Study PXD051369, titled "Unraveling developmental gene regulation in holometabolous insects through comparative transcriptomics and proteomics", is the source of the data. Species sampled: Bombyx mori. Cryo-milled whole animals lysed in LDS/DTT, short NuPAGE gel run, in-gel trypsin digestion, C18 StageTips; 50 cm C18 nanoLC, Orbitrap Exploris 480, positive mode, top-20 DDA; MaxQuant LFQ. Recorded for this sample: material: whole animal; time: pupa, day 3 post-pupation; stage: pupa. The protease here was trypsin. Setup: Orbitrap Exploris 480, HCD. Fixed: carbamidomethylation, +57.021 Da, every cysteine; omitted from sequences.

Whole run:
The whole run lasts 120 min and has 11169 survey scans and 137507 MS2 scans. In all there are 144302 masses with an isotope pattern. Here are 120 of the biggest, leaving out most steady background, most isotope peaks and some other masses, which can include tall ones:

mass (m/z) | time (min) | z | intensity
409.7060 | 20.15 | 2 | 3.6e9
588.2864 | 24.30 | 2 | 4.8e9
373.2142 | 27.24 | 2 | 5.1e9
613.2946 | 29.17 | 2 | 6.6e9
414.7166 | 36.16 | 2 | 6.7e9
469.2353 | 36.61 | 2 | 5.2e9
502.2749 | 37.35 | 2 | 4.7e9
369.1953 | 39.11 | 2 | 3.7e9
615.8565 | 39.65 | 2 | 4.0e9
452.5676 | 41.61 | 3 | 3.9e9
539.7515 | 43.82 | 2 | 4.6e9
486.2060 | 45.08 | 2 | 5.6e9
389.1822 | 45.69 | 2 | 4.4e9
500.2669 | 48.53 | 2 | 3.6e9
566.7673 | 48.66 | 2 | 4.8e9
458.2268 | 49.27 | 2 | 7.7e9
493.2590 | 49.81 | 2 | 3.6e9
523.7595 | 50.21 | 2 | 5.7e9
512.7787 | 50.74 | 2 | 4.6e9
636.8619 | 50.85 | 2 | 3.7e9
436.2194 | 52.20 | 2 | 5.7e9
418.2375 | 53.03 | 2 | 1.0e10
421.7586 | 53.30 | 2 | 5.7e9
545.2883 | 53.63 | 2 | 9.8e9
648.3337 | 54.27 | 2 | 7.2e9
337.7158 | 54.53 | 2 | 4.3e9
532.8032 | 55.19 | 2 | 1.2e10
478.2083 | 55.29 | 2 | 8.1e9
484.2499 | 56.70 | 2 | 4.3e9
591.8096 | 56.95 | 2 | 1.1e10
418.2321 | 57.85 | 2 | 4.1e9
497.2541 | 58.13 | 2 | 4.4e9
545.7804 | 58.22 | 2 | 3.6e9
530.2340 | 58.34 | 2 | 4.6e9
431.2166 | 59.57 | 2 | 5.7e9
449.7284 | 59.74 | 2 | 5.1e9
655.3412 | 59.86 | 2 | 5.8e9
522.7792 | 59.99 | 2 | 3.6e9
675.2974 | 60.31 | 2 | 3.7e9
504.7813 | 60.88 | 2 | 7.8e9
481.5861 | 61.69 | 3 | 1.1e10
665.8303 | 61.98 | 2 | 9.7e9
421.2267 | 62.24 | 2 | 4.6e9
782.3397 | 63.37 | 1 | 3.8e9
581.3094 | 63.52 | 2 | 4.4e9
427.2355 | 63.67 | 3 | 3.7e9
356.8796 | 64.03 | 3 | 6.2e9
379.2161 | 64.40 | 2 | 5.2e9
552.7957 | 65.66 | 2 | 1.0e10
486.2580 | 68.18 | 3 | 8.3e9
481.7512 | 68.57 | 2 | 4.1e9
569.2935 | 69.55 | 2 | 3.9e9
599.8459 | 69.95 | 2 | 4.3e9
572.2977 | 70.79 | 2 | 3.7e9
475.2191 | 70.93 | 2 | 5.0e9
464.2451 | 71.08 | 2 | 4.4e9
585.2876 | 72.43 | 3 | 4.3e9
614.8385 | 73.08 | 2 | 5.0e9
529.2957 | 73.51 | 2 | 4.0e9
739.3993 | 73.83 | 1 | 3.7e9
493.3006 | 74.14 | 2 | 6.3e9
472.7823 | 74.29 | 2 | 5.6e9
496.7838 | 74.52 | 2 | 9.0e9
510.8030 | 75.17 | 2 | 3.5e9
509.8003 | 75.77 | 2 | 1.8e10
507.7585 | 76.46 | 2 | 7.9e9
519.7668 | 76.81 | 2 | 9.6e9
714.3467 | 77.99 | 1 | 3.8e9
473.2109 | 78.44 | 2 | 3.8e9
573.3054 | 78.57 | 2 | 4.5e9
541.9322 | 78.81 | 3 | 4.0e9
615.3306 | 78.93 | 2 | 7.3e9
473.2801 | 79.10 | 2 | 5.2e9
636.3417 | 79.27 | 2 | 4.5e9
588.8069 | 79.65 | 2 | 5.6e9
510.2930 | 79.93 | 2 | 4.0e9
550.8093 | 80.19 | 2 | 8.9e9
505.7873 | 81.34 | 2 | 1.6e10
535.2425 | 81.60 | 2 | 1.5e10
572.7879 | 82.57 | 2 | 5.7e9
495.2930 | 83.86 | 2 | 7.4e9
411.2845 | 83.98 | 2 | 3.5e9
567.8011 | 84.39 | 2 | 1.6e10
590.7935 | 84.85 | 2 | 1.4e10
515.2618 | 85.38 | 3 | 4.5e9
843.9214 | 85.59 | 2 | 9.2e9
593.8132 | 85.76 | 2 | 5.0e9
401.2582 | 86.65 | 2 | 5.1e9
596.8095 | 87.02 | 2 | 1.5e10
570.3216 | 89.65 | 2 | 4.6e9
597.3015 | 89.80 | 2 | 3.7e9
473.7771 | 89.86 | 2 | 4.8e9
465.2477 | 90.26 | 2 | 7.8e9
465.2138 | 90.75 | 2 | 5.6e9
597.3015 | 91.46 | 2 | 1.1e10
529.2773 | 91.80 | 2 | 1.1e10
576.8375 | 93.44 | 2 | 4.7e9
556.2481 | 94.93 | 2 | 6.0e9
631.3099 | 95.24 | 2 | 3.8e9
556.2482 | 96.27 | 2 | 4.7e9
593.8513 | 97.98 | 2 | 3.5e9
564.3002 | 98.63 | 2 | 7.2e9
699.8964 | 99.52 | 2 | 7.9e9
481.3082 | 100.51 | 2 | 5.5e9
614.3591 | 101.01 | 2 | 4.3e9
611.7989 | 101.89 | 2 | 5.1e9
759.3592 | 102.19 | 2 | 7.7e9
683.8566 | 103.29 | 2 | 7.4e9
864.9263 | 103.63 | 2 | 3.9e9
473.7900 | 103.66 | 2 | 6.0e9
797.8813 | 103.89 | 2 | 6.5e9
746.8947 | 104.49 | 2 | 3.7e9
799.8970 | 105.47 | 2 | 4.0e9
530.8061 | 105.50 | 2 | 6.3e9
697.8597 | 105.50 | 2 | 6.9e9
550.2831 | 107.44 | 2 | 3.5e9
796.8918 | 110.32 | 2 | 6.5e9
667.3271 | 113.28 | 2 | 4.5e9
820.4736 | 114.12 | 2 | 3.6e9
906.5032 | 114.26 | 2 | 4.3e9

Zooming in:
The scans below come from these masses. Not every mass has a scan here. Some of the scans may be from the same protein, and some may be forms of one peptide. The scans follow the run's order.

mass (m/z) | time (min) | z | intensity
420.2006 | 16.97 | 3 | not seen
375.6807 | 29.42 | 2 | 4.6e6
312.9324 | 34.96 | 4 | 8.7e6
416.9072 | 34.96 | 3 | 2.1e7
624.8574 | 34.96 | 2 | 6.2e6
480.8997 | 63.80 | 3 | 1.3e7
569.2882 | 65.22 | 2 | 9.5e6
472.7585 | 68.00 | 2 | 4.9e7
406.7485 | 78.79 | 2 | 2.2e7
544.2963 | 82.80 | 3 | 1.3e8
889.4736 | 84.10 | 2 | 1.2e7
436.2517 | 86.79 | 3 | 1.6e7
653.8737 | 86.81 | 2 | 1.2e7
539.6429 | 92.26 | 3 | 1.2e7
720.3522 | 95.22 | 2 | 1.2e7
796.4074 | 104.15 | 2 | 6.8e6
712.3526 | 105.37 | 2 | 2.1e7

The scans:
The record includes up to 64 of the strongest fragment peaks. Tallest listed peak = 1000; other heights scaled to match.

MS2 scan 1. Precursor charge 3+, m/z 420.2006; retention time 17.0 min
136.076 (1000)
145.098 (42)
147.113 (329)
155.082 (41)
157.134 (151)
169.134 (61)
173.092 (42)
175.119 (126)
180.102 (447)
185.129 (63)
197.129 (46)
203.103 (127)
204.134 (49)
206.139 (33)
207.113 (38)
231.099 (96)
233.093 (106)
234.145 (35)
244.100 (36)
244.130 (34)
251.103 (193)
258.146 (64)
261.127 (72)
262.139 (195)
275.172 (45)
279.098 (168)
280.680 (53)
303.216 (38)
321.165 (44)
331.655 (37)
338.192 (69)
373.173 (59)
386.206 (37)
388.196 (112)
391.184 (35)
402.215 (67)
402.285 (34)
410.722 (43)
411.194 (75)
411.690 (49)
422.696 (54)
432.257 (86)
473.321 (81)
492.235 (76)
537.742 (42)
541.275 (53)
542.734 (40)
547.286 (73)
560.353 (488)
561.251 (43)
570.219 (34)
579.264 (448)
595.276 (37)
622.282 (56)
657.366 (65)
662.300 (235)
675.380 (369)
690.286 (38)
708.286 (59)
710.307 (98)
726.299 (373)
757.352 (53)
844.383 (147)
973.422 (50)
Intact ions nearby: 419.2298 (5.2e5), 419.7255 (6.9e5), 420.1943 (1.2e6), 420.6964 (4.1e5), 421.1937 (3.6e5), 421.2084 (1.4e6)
Top hit: LATESSEHEQK [firm]
Source protein: Constitutive coactivator of PPAR-gamma-like protein 1 (A0A8R2DP16)
Peak labels: 147.11 [y1] | 157.13 [a2] | 185.13 [b2] | 258.15 [y2-NH3] | 262.14 [y4-H2O++] | 275.17 [y2] | 386.21 [y3-H2O] | 422.70 [y7++] | 537.74 [y9++] | 541.28 [y4] | 757.35 [y6] | 844.38 [y7] | 973.42 [y8]

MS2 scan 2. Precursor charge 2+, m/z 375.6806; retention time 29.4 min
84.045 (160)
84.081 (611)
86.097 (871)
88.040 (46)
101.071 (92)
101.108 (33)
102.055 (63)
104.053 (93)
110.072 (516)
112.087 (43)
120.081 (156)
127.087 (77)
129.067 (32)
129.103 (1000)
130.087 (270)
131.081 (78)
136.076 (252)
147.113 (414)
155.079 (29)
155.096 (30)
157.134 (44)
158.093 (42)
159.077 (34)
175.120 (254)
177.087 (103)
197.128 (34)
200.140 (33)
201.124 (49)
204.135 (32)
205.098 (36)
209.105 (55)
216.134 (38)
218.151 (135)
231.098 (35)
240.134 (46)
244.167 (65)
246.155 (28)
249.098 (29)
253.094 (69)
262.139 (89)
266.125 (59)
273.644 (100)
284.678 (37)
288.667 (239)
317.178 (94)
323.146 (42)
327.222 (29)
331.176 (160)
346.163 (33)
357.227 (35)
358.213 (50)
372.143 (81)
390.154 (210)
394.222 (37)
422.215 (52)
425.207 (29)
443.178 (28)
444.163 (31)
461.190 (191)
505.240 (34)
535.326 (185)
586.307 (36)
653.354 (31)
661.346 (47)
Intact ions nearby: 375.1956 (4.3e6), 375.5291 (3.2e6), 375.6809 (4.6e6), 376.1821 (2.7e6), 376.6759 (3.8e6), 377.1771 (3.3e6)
Top hit: unassigned

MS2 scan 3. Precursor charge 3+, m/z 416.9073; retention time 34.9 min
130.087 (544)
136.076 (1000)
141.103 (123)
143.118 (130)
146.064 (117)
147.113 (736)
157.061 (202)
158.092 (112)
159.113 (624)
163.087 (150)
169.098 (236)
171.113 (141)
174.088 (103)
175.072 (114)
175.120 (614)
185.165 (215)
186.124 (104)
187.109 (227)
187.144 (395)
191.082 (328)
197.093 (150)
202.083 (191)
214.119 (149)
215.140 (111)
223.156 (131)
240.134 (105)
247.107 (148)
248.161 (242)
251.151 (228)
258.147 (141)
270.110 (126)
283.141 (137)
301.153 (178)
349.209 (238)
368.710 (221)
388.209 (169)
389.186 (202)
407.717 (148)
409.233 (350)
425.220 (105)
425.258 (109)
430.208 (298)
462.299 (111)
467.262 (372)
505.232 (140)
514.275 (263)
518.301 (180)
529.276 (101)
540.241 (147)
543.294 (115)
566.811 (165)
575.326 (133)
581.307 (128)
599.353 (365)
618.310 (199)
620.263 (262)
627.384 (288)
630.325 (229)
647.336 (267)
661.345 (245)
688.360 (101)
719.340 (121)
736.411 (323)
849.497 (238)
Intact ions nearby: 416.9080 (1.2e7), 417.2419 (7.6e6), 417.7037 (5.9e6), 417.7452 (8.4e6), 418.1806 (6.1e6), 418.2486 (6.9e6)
Top hit: VNSVLHHITTK [firm]
Source protein: Constitutive coactivator of PPAR-gamma-like protein 1 (A0A8R2DP16)
Peak labels: 130.09 [y1-NH3] | 147.11 [y1] | 186.12 [a2] | 197.09 [b2-NH3] | 214.12 [b2] | 248.16 [y2] | 283.14 [b3-H2O] | 301.15 [b3] | 349.21 [y3] | 368.71 [y6++] | 388.21 [int. LHH] | 518.30 [y9++] | 543.29 [b10-NH3++] | 566.81 [y10-NH3++] | 575.33 [y10++] | 599.35 [y5] | 736.41 [y6] | 849.50 [y7]

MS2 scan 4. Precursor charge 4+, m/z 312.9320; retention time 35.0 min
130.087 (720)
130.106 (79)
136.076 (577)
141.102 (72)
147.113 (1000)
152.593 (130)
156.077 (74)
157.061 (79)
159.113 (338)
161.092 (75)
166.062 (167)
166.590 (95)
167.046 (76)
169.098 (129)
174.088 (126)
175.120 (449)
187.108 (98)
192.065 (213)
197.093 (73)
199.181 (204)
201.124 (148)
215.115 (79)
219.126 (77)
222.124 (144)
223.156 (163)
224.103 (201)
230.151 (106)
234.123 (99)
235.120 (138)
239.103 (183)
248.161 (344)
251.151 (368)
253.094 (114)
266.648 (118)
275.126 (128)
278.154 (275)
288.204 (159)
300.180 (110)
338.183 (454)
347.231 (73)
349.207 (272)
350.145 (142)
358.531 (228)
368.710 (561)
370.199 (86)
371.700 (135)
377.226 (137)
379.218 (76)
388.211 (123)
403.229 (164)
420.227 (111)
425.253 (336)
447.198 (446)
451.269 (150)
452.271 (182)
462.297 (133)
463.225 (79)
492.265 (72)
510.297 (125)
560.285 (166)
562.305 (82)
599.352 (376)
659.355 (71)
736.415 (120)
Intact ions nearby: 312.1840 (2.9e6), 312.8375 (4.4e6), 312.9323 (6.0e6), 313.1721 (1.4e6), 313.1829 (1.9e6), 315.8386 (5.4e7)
Same neutral mass as scan 3, at another charge and at about the same time. Shared peaks include that scan's y1, y2, y3, y5, y6 and y6++.
Top hit: VNSVLHHITTK [firm]
Source protein: Constitutive coactivator of PPAR-gamma-like protein 1 (A0A8R2DP16)
Peak labels: 130.09 [y1-NH3] | 147.11 [y1] | 197.09 [b2-NH3] | 230.15 [y2-H2O] | 248.16 [y2] | 300.18 [y5++] | 349.21 [y3] | 368.71 [y6++] | 388.21 [int. LHH] | 425.25 [y7++] | 462.30 [y4] | 599.35 [y5] | 736.42 [y6]

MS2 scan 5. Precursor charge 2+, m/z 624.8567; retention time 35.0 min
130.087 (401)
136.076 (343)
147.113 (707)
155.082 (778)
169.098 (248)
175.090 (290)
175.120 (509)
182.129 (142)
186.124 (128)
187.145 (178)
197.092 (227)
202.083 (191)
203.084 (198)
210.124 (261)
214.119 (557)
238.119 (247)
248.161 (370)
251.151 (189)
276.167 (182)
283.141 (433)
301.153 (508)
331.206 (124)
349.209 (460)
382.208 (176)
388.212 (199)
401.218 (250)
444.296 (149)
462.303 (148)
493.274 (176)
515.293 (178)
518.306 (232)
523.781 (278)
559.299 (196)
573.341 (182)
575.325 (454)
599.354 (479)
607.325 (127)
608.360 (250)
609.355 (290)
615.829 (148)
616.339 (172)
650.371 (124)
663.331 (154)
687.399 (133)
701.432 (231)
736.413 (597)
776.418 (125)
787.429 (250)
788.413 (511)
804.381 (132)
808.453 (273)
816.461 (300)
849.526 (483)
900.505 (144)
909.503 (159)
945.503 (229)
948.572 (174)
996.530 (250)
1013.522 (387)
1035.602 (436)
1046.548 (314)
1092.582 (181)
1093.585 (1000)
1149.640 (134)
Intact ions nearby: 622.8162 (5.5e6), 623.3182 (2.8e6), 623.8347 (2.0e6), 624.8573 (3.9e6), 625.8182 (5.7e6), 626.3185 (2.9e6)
Same neutral mass as scan 4, in a different charge state and at about the same time. Recurring here: that scan's y1, y2, y3, y5 and y6.
Top hit: VNSVLHHITTK [firm]
Source protein: Constitutive coactivator of PPAR-gamma-like protein 1 (A0A8R2DP16)
Peak labels: 130.09 [y1-NH3] | 147.11 [y1] | 186.12 [a2] | 197.09 [b2-NH3] | 214.12 [b2] | 248.16 [y2] | 283.14 [b3-H2O] | 301.15 [b3] | 349.21 [y3] | 382.21 [b4-H2O] | 388.21 [int. LHH] | 518.31 [y9++] | 575.33 [y10++] | 599.35 [y5] | 616.34 [precursor-NH3++] | 650.37 [b6] | 736.41 [y6] | 787.43 [b7] | 900.51 [b8] | 948.57 [y8] | 1035.60 [y9] | 1149.64 [y10]
Looks chimeric with: MATEDKEIVGR, charge 2, m/z 624.82; its peaks: 175.12 [y1] | 203.08 [b2] | 444.30 [y4] | 573.34 [y5] | 701.43 [y6] | 816.46 [y7] | 945.50 [y8] | 1046.55 [y9]

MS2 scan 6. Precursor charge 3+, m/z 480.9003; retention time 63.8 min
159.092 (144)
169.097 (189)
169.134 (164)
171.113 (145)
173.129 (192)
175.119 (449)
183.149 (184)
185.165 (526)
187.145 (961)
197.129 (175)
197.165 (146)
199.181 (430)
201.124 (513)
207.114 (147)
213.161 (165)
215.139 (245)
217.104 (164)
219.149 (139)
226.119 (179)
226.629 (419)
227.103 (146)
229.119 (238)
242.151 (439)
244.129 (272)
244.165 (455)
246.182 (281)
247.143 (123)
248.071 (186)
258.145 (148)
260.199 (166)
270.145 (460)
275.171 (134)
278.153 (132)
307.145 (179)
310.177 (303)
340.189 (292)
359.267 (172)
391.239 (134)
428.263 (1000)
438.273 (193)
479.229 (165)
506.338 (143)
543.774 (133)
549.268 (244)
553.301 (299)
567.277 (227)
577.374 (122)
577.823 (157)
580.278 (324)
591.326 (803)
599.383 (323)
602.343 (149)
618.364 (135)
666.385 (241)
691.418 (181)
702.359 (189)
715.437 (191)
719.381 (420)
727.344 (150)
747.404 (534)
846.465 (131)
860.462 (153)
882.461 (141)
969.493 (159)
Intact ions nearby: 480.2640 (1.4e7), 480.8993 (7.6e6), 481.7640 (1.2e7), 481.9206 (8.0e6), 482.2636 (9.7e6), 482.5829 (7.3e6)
Top hit: no reliable match

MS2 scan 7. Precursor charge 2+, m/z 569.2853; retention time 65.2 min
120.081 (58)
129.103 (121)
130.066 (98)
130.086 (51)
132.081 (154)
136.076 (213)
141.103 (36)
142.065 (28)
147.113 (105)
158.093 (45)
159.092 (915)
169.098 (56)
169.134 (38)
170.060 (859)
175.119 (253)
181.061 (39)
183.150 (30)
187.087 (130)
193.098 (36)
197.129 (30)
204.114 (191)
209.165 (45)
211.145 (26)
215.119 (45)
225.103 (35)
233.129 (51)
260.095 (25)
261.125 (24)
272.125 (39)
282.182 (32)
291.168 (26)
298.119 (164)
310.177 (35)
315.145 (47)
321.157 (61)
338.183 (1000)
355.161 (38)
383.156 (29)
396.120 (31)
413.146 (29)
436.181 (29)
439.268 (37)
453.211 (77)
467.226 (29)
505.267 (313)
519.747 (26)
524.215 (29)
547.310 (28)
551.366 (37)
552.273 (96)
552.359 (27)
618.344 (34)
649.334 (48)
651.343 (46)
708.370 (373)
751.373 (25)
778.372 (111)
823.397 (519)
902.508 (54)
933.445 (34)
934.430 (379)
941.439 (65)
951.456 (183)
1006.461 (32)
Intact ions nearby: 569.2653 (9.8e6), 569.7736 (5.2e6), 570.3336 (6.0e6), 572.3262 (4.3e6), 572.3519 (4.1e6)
Top hit: VPYCALGAMR [good]
Source protein: Ecdysteroid-phosphate phosphatase (EPP, Q7YTB0)
Peak labels: 136.08 [imm Y] | 158.09 [y1-NH3] | 169.13 [a2] | 175.12 [y1] | 197.13 [b2] | 519.75 [y9++] | 618.34 [y6] | 778.37 [y7] | 941.44 [y8]

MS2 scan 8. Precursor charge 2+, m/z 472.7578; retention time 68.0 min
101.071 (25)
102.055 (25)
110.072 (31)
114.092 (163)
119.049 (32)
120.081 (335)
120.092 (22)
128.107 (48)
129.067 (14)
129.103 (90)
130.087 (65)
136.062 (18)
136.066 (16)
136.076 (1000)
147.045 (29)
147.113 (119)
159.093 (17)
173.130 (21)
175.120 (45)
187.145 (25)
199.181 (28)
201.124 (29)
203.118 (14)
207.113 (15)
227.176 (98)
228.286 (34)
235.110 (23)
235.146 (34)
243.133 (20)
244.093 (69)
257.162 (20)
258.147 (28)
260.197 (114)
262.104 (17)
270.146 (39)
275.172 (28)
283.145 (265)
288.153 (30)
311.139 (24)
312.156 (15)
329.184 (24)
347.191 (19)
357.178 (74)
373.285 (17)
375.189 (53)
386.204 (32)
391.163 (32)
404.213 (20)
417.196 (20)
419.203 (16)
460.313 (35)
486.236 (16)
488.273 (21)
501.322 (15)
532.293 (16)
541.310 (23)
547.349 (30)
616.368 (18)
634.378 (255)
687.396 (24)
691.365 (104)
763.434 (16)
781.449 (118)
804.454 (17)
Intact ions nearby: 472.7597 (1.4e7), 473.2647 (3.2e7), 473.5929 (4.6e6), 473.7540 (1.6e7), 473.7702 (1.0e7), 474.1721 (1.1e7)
Top hit: YFSSSLLK [firm]
Source protein: Constitutive coactivator of PPAR-gamma-like protein 1 (A0A8R2DP16)
Peak labels: 120.08 [imm F] | 129.10 [y1-H2O] | 130.09 [y1-NH3] | 136.08 [imm Y] | 147.11 [y1] | 173.13 [int. SL-CO] | 199.18 [int. LL-CO] | 201.12 [int. SL] | 207.11 [int. FS-CO] | 227.18 [int. LL] | 235.11 [int. FS] | 244.09 [int. SSS-H2O] | 260.20 [y2] | 262.10 [int. SSS] | 270.15 [int. SSL-H2O] | 283.15 [a2] | 288.15 [int. SSL] | 311.14 [b2] | 373.29 [y3] | 375.19 [int. SSSL] | 460.31 [y4] | 547.35 [y5] | 616.37 [y6-H2O] | 634.38 [y6] | 763.43 [y7-H2O] | 781.45 [y7]

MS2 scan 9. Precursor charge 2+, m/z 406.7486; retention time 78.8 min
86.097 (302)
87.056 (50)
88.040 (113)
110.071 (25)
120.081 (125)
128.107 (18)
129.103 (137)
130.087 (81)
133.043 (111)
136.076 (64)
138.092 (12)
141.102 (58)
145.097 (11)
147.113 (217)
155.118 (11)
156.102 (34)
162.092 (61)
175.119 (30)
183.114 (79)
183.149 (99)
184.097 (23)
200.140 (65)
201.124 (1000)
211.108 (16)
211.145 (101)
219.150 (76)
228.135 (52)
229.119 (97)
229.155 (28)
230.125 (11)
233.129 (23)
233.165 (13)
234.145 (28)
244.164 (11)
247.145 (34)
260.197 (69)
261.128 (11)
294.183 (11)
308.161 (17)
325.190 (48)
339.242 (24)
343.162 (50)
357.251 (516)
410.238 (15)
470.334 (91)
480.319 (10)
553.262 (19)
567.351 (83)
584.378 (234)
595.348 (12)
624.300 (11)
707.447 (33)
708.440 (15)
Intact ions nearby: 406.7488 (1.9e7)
Top hit: DLNLPLK [firm]
Source protein: Ecdysteroid-phosphate phosphatase (EPP, Q7YTB0)
Peak labels: 86.10 [imm L/I] | 87.06 [imm N] | 88.04 [a1] | 129.10 [y1-H2O] | 130.09 [y1-NH3] | 147.11 [y1] | 183.15 [int. LP-CO] | 200.14 [int. LN-CO] | 201.12 [a2] | 211.11 [b2-H2O] | 211.15 [int. LP] | 228.14 [int. LN] | 229.12 [b2] | 260.20 [y2] | 325.19 [int. NLP] | 339.24 [y3-H2O] | 343.16 [b3] | 357.25 [y3] | 470.33 [y4] | 567.35 [y5-NH3] | 584.38 [y5]

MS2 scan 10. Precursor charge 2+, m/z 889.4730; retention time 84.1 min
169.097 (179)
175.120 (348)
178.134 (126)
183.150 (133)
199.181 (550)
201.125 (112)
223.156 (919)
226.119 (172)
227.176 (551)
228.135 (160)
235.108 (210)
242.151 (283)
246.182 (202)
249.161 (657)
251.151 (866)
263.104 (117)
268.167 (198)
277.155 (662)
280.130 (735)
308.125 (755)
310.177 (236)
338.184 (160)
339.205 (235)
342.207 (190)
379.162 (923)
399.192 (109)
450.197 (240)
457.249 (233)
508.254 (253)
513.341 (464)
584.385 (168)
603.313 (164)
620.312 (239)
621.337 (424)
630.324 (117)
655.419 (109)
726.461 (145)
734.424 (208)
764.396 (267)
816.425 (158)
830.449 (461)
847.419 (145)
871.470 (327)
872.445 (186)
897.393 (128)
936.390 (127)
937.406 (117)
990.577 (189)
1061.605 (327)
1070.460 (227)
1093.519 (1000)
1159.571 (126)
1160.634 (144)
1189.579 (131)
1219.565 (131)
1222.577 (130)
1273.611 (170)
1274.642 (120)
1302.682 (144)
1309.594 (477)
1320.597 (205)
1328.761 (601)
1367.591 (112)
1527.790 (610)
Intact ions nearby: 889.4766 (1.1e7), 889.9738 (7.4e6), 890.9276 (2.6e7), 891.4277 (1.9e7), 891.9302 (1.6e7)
Top hit: HLPQLCDNNLDIVVK [good]
Source protein: Constitutive coactivator of PPAR-gamma-like protein 1 (A0A8R2DP16)
Peak labels: 223.16 [a2] | 246.18 [y2] | 251.15 [b2] | 764.40 [y13++] | 816.43 [b14++] | 1189.58 [y10] | 1302.68 [y11] | 1320.60 [b11] | 1527.79 [y13]

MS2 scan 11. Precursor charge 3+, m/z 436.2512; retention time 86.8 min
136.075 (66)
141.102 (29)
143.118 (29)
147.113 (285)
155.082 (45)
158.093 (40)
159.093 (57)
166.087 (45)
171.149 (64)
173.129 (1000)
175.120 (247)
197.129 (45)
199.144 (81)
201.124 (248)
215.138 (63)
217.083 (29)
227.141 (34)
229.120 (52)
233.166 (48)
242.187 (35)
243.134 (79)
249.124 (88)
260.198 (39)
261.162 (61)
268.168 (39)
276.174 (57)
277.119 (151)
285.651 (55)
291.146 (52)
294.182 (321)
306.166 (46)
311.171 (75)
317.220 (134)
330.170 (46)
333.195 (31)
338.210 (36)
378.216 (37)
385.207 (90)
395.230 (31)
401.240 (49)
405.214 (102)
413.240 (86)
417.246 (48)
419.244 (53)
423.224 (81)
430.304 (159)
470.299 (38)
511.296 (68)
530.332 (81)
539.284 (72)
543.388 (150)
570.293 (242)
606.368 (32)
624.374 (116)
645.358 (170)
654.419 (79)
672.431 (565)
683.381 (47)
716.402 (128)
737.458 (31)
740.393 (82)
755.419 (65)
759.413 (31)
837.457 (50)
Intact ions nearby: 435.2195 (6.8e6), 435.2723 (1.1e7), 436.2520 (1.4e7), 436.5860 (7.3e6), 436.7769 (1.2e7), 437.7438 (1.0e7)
Top hit: IKVEPGLFEFK [firm]
Source protein: Ecdysteroid-phosphate phosphatase (EPP, Q7YTB0)
Peak labels: 147.11 [y1] | 227.14 [b4-NH3++] | 242.19 [b2] | 268.17 [int. PGL] | 285.65 [y4++] | 294.18 [y2] | 405.21 [y3-H2O] | 423.22 [y3] | 470.30 [b4] | 570.29 [y4] | 606.37 [b6-H2O] | 624.37 [b6] | 683.38 [y5] | 737.46 [b7] | 740.39 [y6] | 837.46 [y7]
Looks chimeric with: SLEILGIK, charge 2, m/z 436.78; its peaks: 201.12 [b2] | 260.20 [y2] | 317.22 [y3] | 430.30 [y4] | 543.39 [y5] | 672.43 [y6]

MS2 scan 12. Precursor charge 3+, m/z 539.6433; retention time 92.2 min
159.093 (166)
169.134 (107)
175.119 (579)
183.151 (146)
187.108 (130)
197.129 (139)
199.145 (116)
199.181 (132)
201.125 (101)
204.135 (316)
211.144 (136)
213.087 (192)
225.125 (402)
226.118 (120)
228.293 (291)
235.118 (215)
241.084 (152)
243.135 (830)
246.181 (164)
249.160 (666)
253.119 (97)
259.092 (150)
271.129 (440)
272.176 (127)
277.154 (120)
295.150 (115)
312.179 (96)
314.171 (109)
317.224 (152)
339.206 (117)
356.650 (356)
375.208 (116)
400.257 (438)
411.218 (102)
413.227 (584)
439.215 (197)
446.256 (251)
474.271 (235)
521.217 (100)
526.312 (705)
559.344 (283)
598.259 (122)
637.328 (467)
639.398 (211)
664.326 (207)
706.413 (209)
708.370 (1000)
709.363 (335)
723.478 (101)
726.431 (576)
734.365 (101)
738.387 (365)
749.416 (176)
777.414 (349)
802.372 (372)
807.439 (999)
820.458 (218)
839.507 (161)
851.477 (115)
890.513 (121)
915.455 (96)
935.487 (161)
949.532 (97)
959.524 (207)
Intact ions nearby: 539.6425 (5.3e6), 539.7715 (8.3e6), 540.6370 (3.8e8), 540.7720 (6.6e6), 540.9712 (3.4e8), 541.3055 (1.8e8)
Top hit: GLMHPQLLSILTHR with an M+1 precursor [firm]
Source protein: Constitutive coactivator of PPAR-gamma-like protein 1 (A0A8R2DP16)
Peak labels: 175.12 [y1] | 295.15 [y2-NH3] | 312.18 [y2] | 339.21 [int. PQL] | 411.22 [a4] | 413.23 [y3] | 439.22 [b4] | 526.31 [y4] | 639.40 [y5] | 664.33 [b6] | 726.43 [y6] | 749.42 [a7] | 777.41 [b7] | 839.51 [y7] | 959.52 [b9-H2O]

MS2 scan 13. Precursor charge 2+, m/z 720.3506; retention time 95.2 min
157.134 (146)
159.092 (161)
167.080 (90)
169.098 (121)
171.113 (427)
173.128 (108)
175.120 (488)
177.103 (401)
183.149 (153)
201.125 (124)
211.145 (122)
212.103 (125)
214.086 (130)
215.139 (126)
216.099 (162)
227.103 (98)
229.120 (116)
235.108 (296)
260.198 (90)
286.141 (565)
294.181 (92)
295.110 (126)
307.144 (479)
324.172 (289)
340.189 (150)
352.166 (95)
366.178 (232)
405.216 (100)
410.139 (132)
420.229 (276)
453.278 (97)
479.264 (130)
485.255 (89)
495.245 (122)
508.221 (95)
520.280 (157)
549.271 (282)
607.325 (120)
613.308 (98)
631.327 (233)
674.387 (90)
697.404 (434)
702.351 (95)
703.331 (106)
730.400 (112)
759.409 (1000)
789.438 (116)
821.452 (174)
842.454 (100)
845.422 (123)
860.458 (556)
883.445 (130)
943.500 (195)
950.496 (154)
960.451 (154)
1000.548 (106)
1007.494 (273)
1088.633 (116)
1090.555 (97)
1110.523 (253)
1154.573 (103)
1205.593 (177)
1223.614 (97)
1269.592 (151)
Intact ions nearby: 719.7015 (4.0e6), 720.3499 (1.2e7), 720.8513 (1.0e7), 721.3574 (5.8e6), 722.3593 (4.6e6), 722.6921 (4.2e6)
Top hit: GIDFM[Oxidation]TPIELCK [firm]
Source protein: Ecdysteroid-phosphate phosphatase (EPP, Q7YTB0)
Peak labels: 171.11 [b2] | 286.14 [b3] | 307.14 [y2] | 340.19 [int. PIE] | 410.14 [int. DFM[Oxidation]] | 420.23 [y3] | 495.25 [y8-H2O++] | 549.27 [y4] | 613.31 [int. PIELC] | 759.41 [y6] | 842.45 [y7-H2O] | 860.46 [y7] | 943.50 [y8-CH4SO] | 1007.49 [y8] | 1154.57 [y9] | 1205.59 [y10-CH4SO] | 1269.59 [y10]

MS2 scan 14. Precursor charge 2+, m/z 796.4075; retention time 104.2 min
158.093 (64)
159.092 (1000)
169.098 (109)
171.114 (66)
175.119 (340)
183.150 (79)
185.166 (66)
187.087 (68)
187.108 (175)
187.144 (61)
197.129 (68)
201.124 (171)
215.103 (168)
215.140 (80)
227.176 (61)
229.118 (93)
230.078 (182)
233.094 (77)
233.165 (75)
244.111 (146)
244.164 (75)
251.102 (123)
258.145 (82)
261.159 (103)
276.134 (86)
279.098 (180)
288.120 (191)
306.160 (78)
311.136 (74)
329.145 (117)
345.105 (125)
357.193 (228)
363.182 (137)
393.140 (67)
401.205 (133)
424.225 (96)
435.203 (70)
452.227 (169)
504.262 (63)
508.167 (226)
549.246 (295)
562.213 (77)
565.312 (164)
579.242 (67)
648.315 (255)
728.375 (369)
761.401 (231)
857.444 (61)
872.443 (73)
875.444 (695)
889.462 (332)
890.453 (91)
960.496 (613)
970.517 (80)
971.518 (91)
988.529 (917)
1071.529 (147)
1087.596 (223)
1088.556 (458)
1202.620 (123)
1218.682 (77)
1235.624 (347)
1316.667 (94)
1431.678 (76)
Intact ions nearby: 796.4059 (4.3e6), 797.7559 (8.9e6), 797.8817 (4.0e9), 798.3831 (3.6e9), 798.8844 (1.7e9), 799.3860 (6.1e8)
Top hit: LGWFQAQLVGEGMR [firm]
Source protein: Ecdysteroid-phosphate phosphatase (EPP, Q7YTB0)
Peak labels: 158.09 [y1-NH3] | 159.09 [imm W] | 171.11 [b2] | 175.12 [y1] | 244.11 [int. GW] | 276.13 [int. FQ] | 306.16 [y2] | 357.19 [b3] | 363.18 [y3] | 504.26 [b4] | 549.25 [y5] | 648.32 [y6] | 761.40 [y7] | 889.46 [y8] | 960.50 [y9] | 1071.53 [y10-NH3] | 1088.56 [y10] | 1235.62 [y11]

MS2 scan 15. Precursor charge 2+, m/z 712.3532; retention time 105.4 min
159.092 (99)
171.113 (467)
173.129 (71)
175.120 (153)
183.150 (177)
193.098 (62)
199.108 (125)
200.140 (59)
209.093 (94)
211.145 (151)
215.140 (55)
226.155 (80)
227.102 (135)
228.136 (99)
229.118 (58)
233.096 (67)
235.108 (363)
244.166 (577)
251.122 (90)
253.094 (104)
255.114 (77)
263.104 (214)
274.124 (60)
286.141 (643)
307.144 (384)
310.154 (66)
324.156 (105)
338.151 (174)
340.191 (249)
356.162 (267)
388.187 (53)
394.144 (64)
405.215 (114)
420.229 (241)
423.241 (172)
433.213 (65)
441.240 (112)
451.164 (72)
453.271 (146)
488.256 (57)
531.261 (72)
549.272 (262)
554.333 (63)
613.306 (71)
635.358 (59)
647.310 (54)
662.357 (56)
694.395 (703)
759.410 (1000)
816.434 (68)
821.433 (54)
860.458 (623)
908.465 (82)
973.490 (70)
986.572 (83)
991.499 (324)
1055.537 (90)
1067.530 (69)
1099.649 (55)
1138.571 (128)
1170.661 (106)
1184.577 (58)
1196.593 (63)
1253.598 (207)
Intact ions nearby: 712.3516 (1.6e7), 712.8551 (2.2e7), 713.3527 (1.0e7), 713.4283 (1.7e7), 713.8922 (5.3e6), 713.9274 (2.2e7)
Relative to scan 13, this peptide measures about 15.99 Da lighter. Recurring here: scan 13's b2, b3, y2, y3, y4, y6 and y7. Shifted by that mass: that scan's y8 to 991.50, y9 to 1138.57, y10 to 1253.60.
Top hit: GIDFMTPIELCK [firm]
Source protein: Ecdysteroid-phosphate phosphatase (EPP, Q7YTB0)
Peak labels: 171.11 [b2] | 183.15 [int. PI-CO] | 199.11 [int. TP] | 211.15 [int. PI] | 229.12 [int. ID] | 233.10 [int. MT] | 235.11 [int. DF-CO] | 263.10 [int. DF] | 274.12 [int. LC] | 286.14 [b3] | 307.14 [y2] | 340.19 [int. PIE] | 394.14 [int. DFM] | 405.22 [a4] | 420.23 [y3] | 433.21 [b4] | 441.24 [int. TPIE] | 453.27 [int. PIEL] | 531.26 [y4-H2O] | 549.27 [y4] | 613.31 [int. PIELC] | 662.36 [y5] | 759.41 [y6] | 860.46 [y7] | 973.49 [y8-H2O] | 991.50 [y8] | 1138.57 [y9] | 1253.60 [y10]

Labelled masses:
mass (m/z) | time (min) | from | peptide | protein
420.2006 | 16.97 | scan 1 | LATESSEHEQK | Constitutive coactivator of PPAR-gamma-like protein 1 (A0A8R2DP16)
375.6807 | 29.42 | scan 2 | unlabelled | -
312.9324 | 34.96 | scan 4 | VNSVLHHITTK | Constitutive coactivator of PPAR-gamma-like protein 1 (A0A8R2DP16)
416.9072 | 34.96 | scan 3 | VNSVLHHITTK | Constitutive coactivator of PPAR-gamma-like protein 1 (A0A8R2DP16)
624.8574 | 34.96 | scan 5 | VNSVLHHITTK | Constitutive coactivator of PPAR-gamma-like protein 1 (A0A8R2DP16)
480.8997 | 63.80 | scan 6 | unlabelled | -
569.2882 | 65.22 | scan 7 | VPYCALGAMR | EPP
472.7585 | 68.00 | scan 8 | YFSSSLLK | Constitutive coactivator of PPAR-gamma-like protein 1 (A0A8R2DP16)
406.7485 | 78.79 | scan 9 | DLNLPLK | EPP
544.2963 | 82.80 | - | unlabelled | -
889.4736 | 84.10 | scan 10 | HLPQLCDNNLDIVVK | Constitutive coactivator of PPAR-gamma-like protein 1 (A0A8R2DP16)
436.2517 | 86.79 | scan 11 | IKVEPGLFEFK | EPP
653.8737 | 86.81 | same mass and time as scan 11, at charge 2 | IKVEPGLFEFK | EPP
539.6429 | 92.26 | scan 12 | GLMHPQLLSILTHR with an M+1 precursor | Constitutive coactivator of PPAR-gamma-like protein 1 (A0A8R2DP16)
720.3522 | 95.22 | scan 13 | GIDFM[Oxidation]TPIELCK | EPP
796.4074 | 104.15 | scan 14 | LGWFQAQLVGEGMR | EPP
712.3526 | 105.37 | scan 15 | GIDFMTPIELCK | EPP

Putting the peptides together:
- Scans 1, 3, 4, 5, 8, 10 and 12: 5 peptides of Constitutive coactivator of PPAR-gamma-like protein 1 (A0A8R2DP16). These scans cover residues 107-117, 185-192, 343-353, 450-463 and 702-716 of its 941 residues.
- Scans 7, 9, 11, 13, 14 and 15: 5 peptides of Ecdysteroid-phosphate phosphatase (EPP, Q7YTB0). These scans cover residues 435-441, 461-474, 510-520, 527-538 and 623-632 of its 661 residues.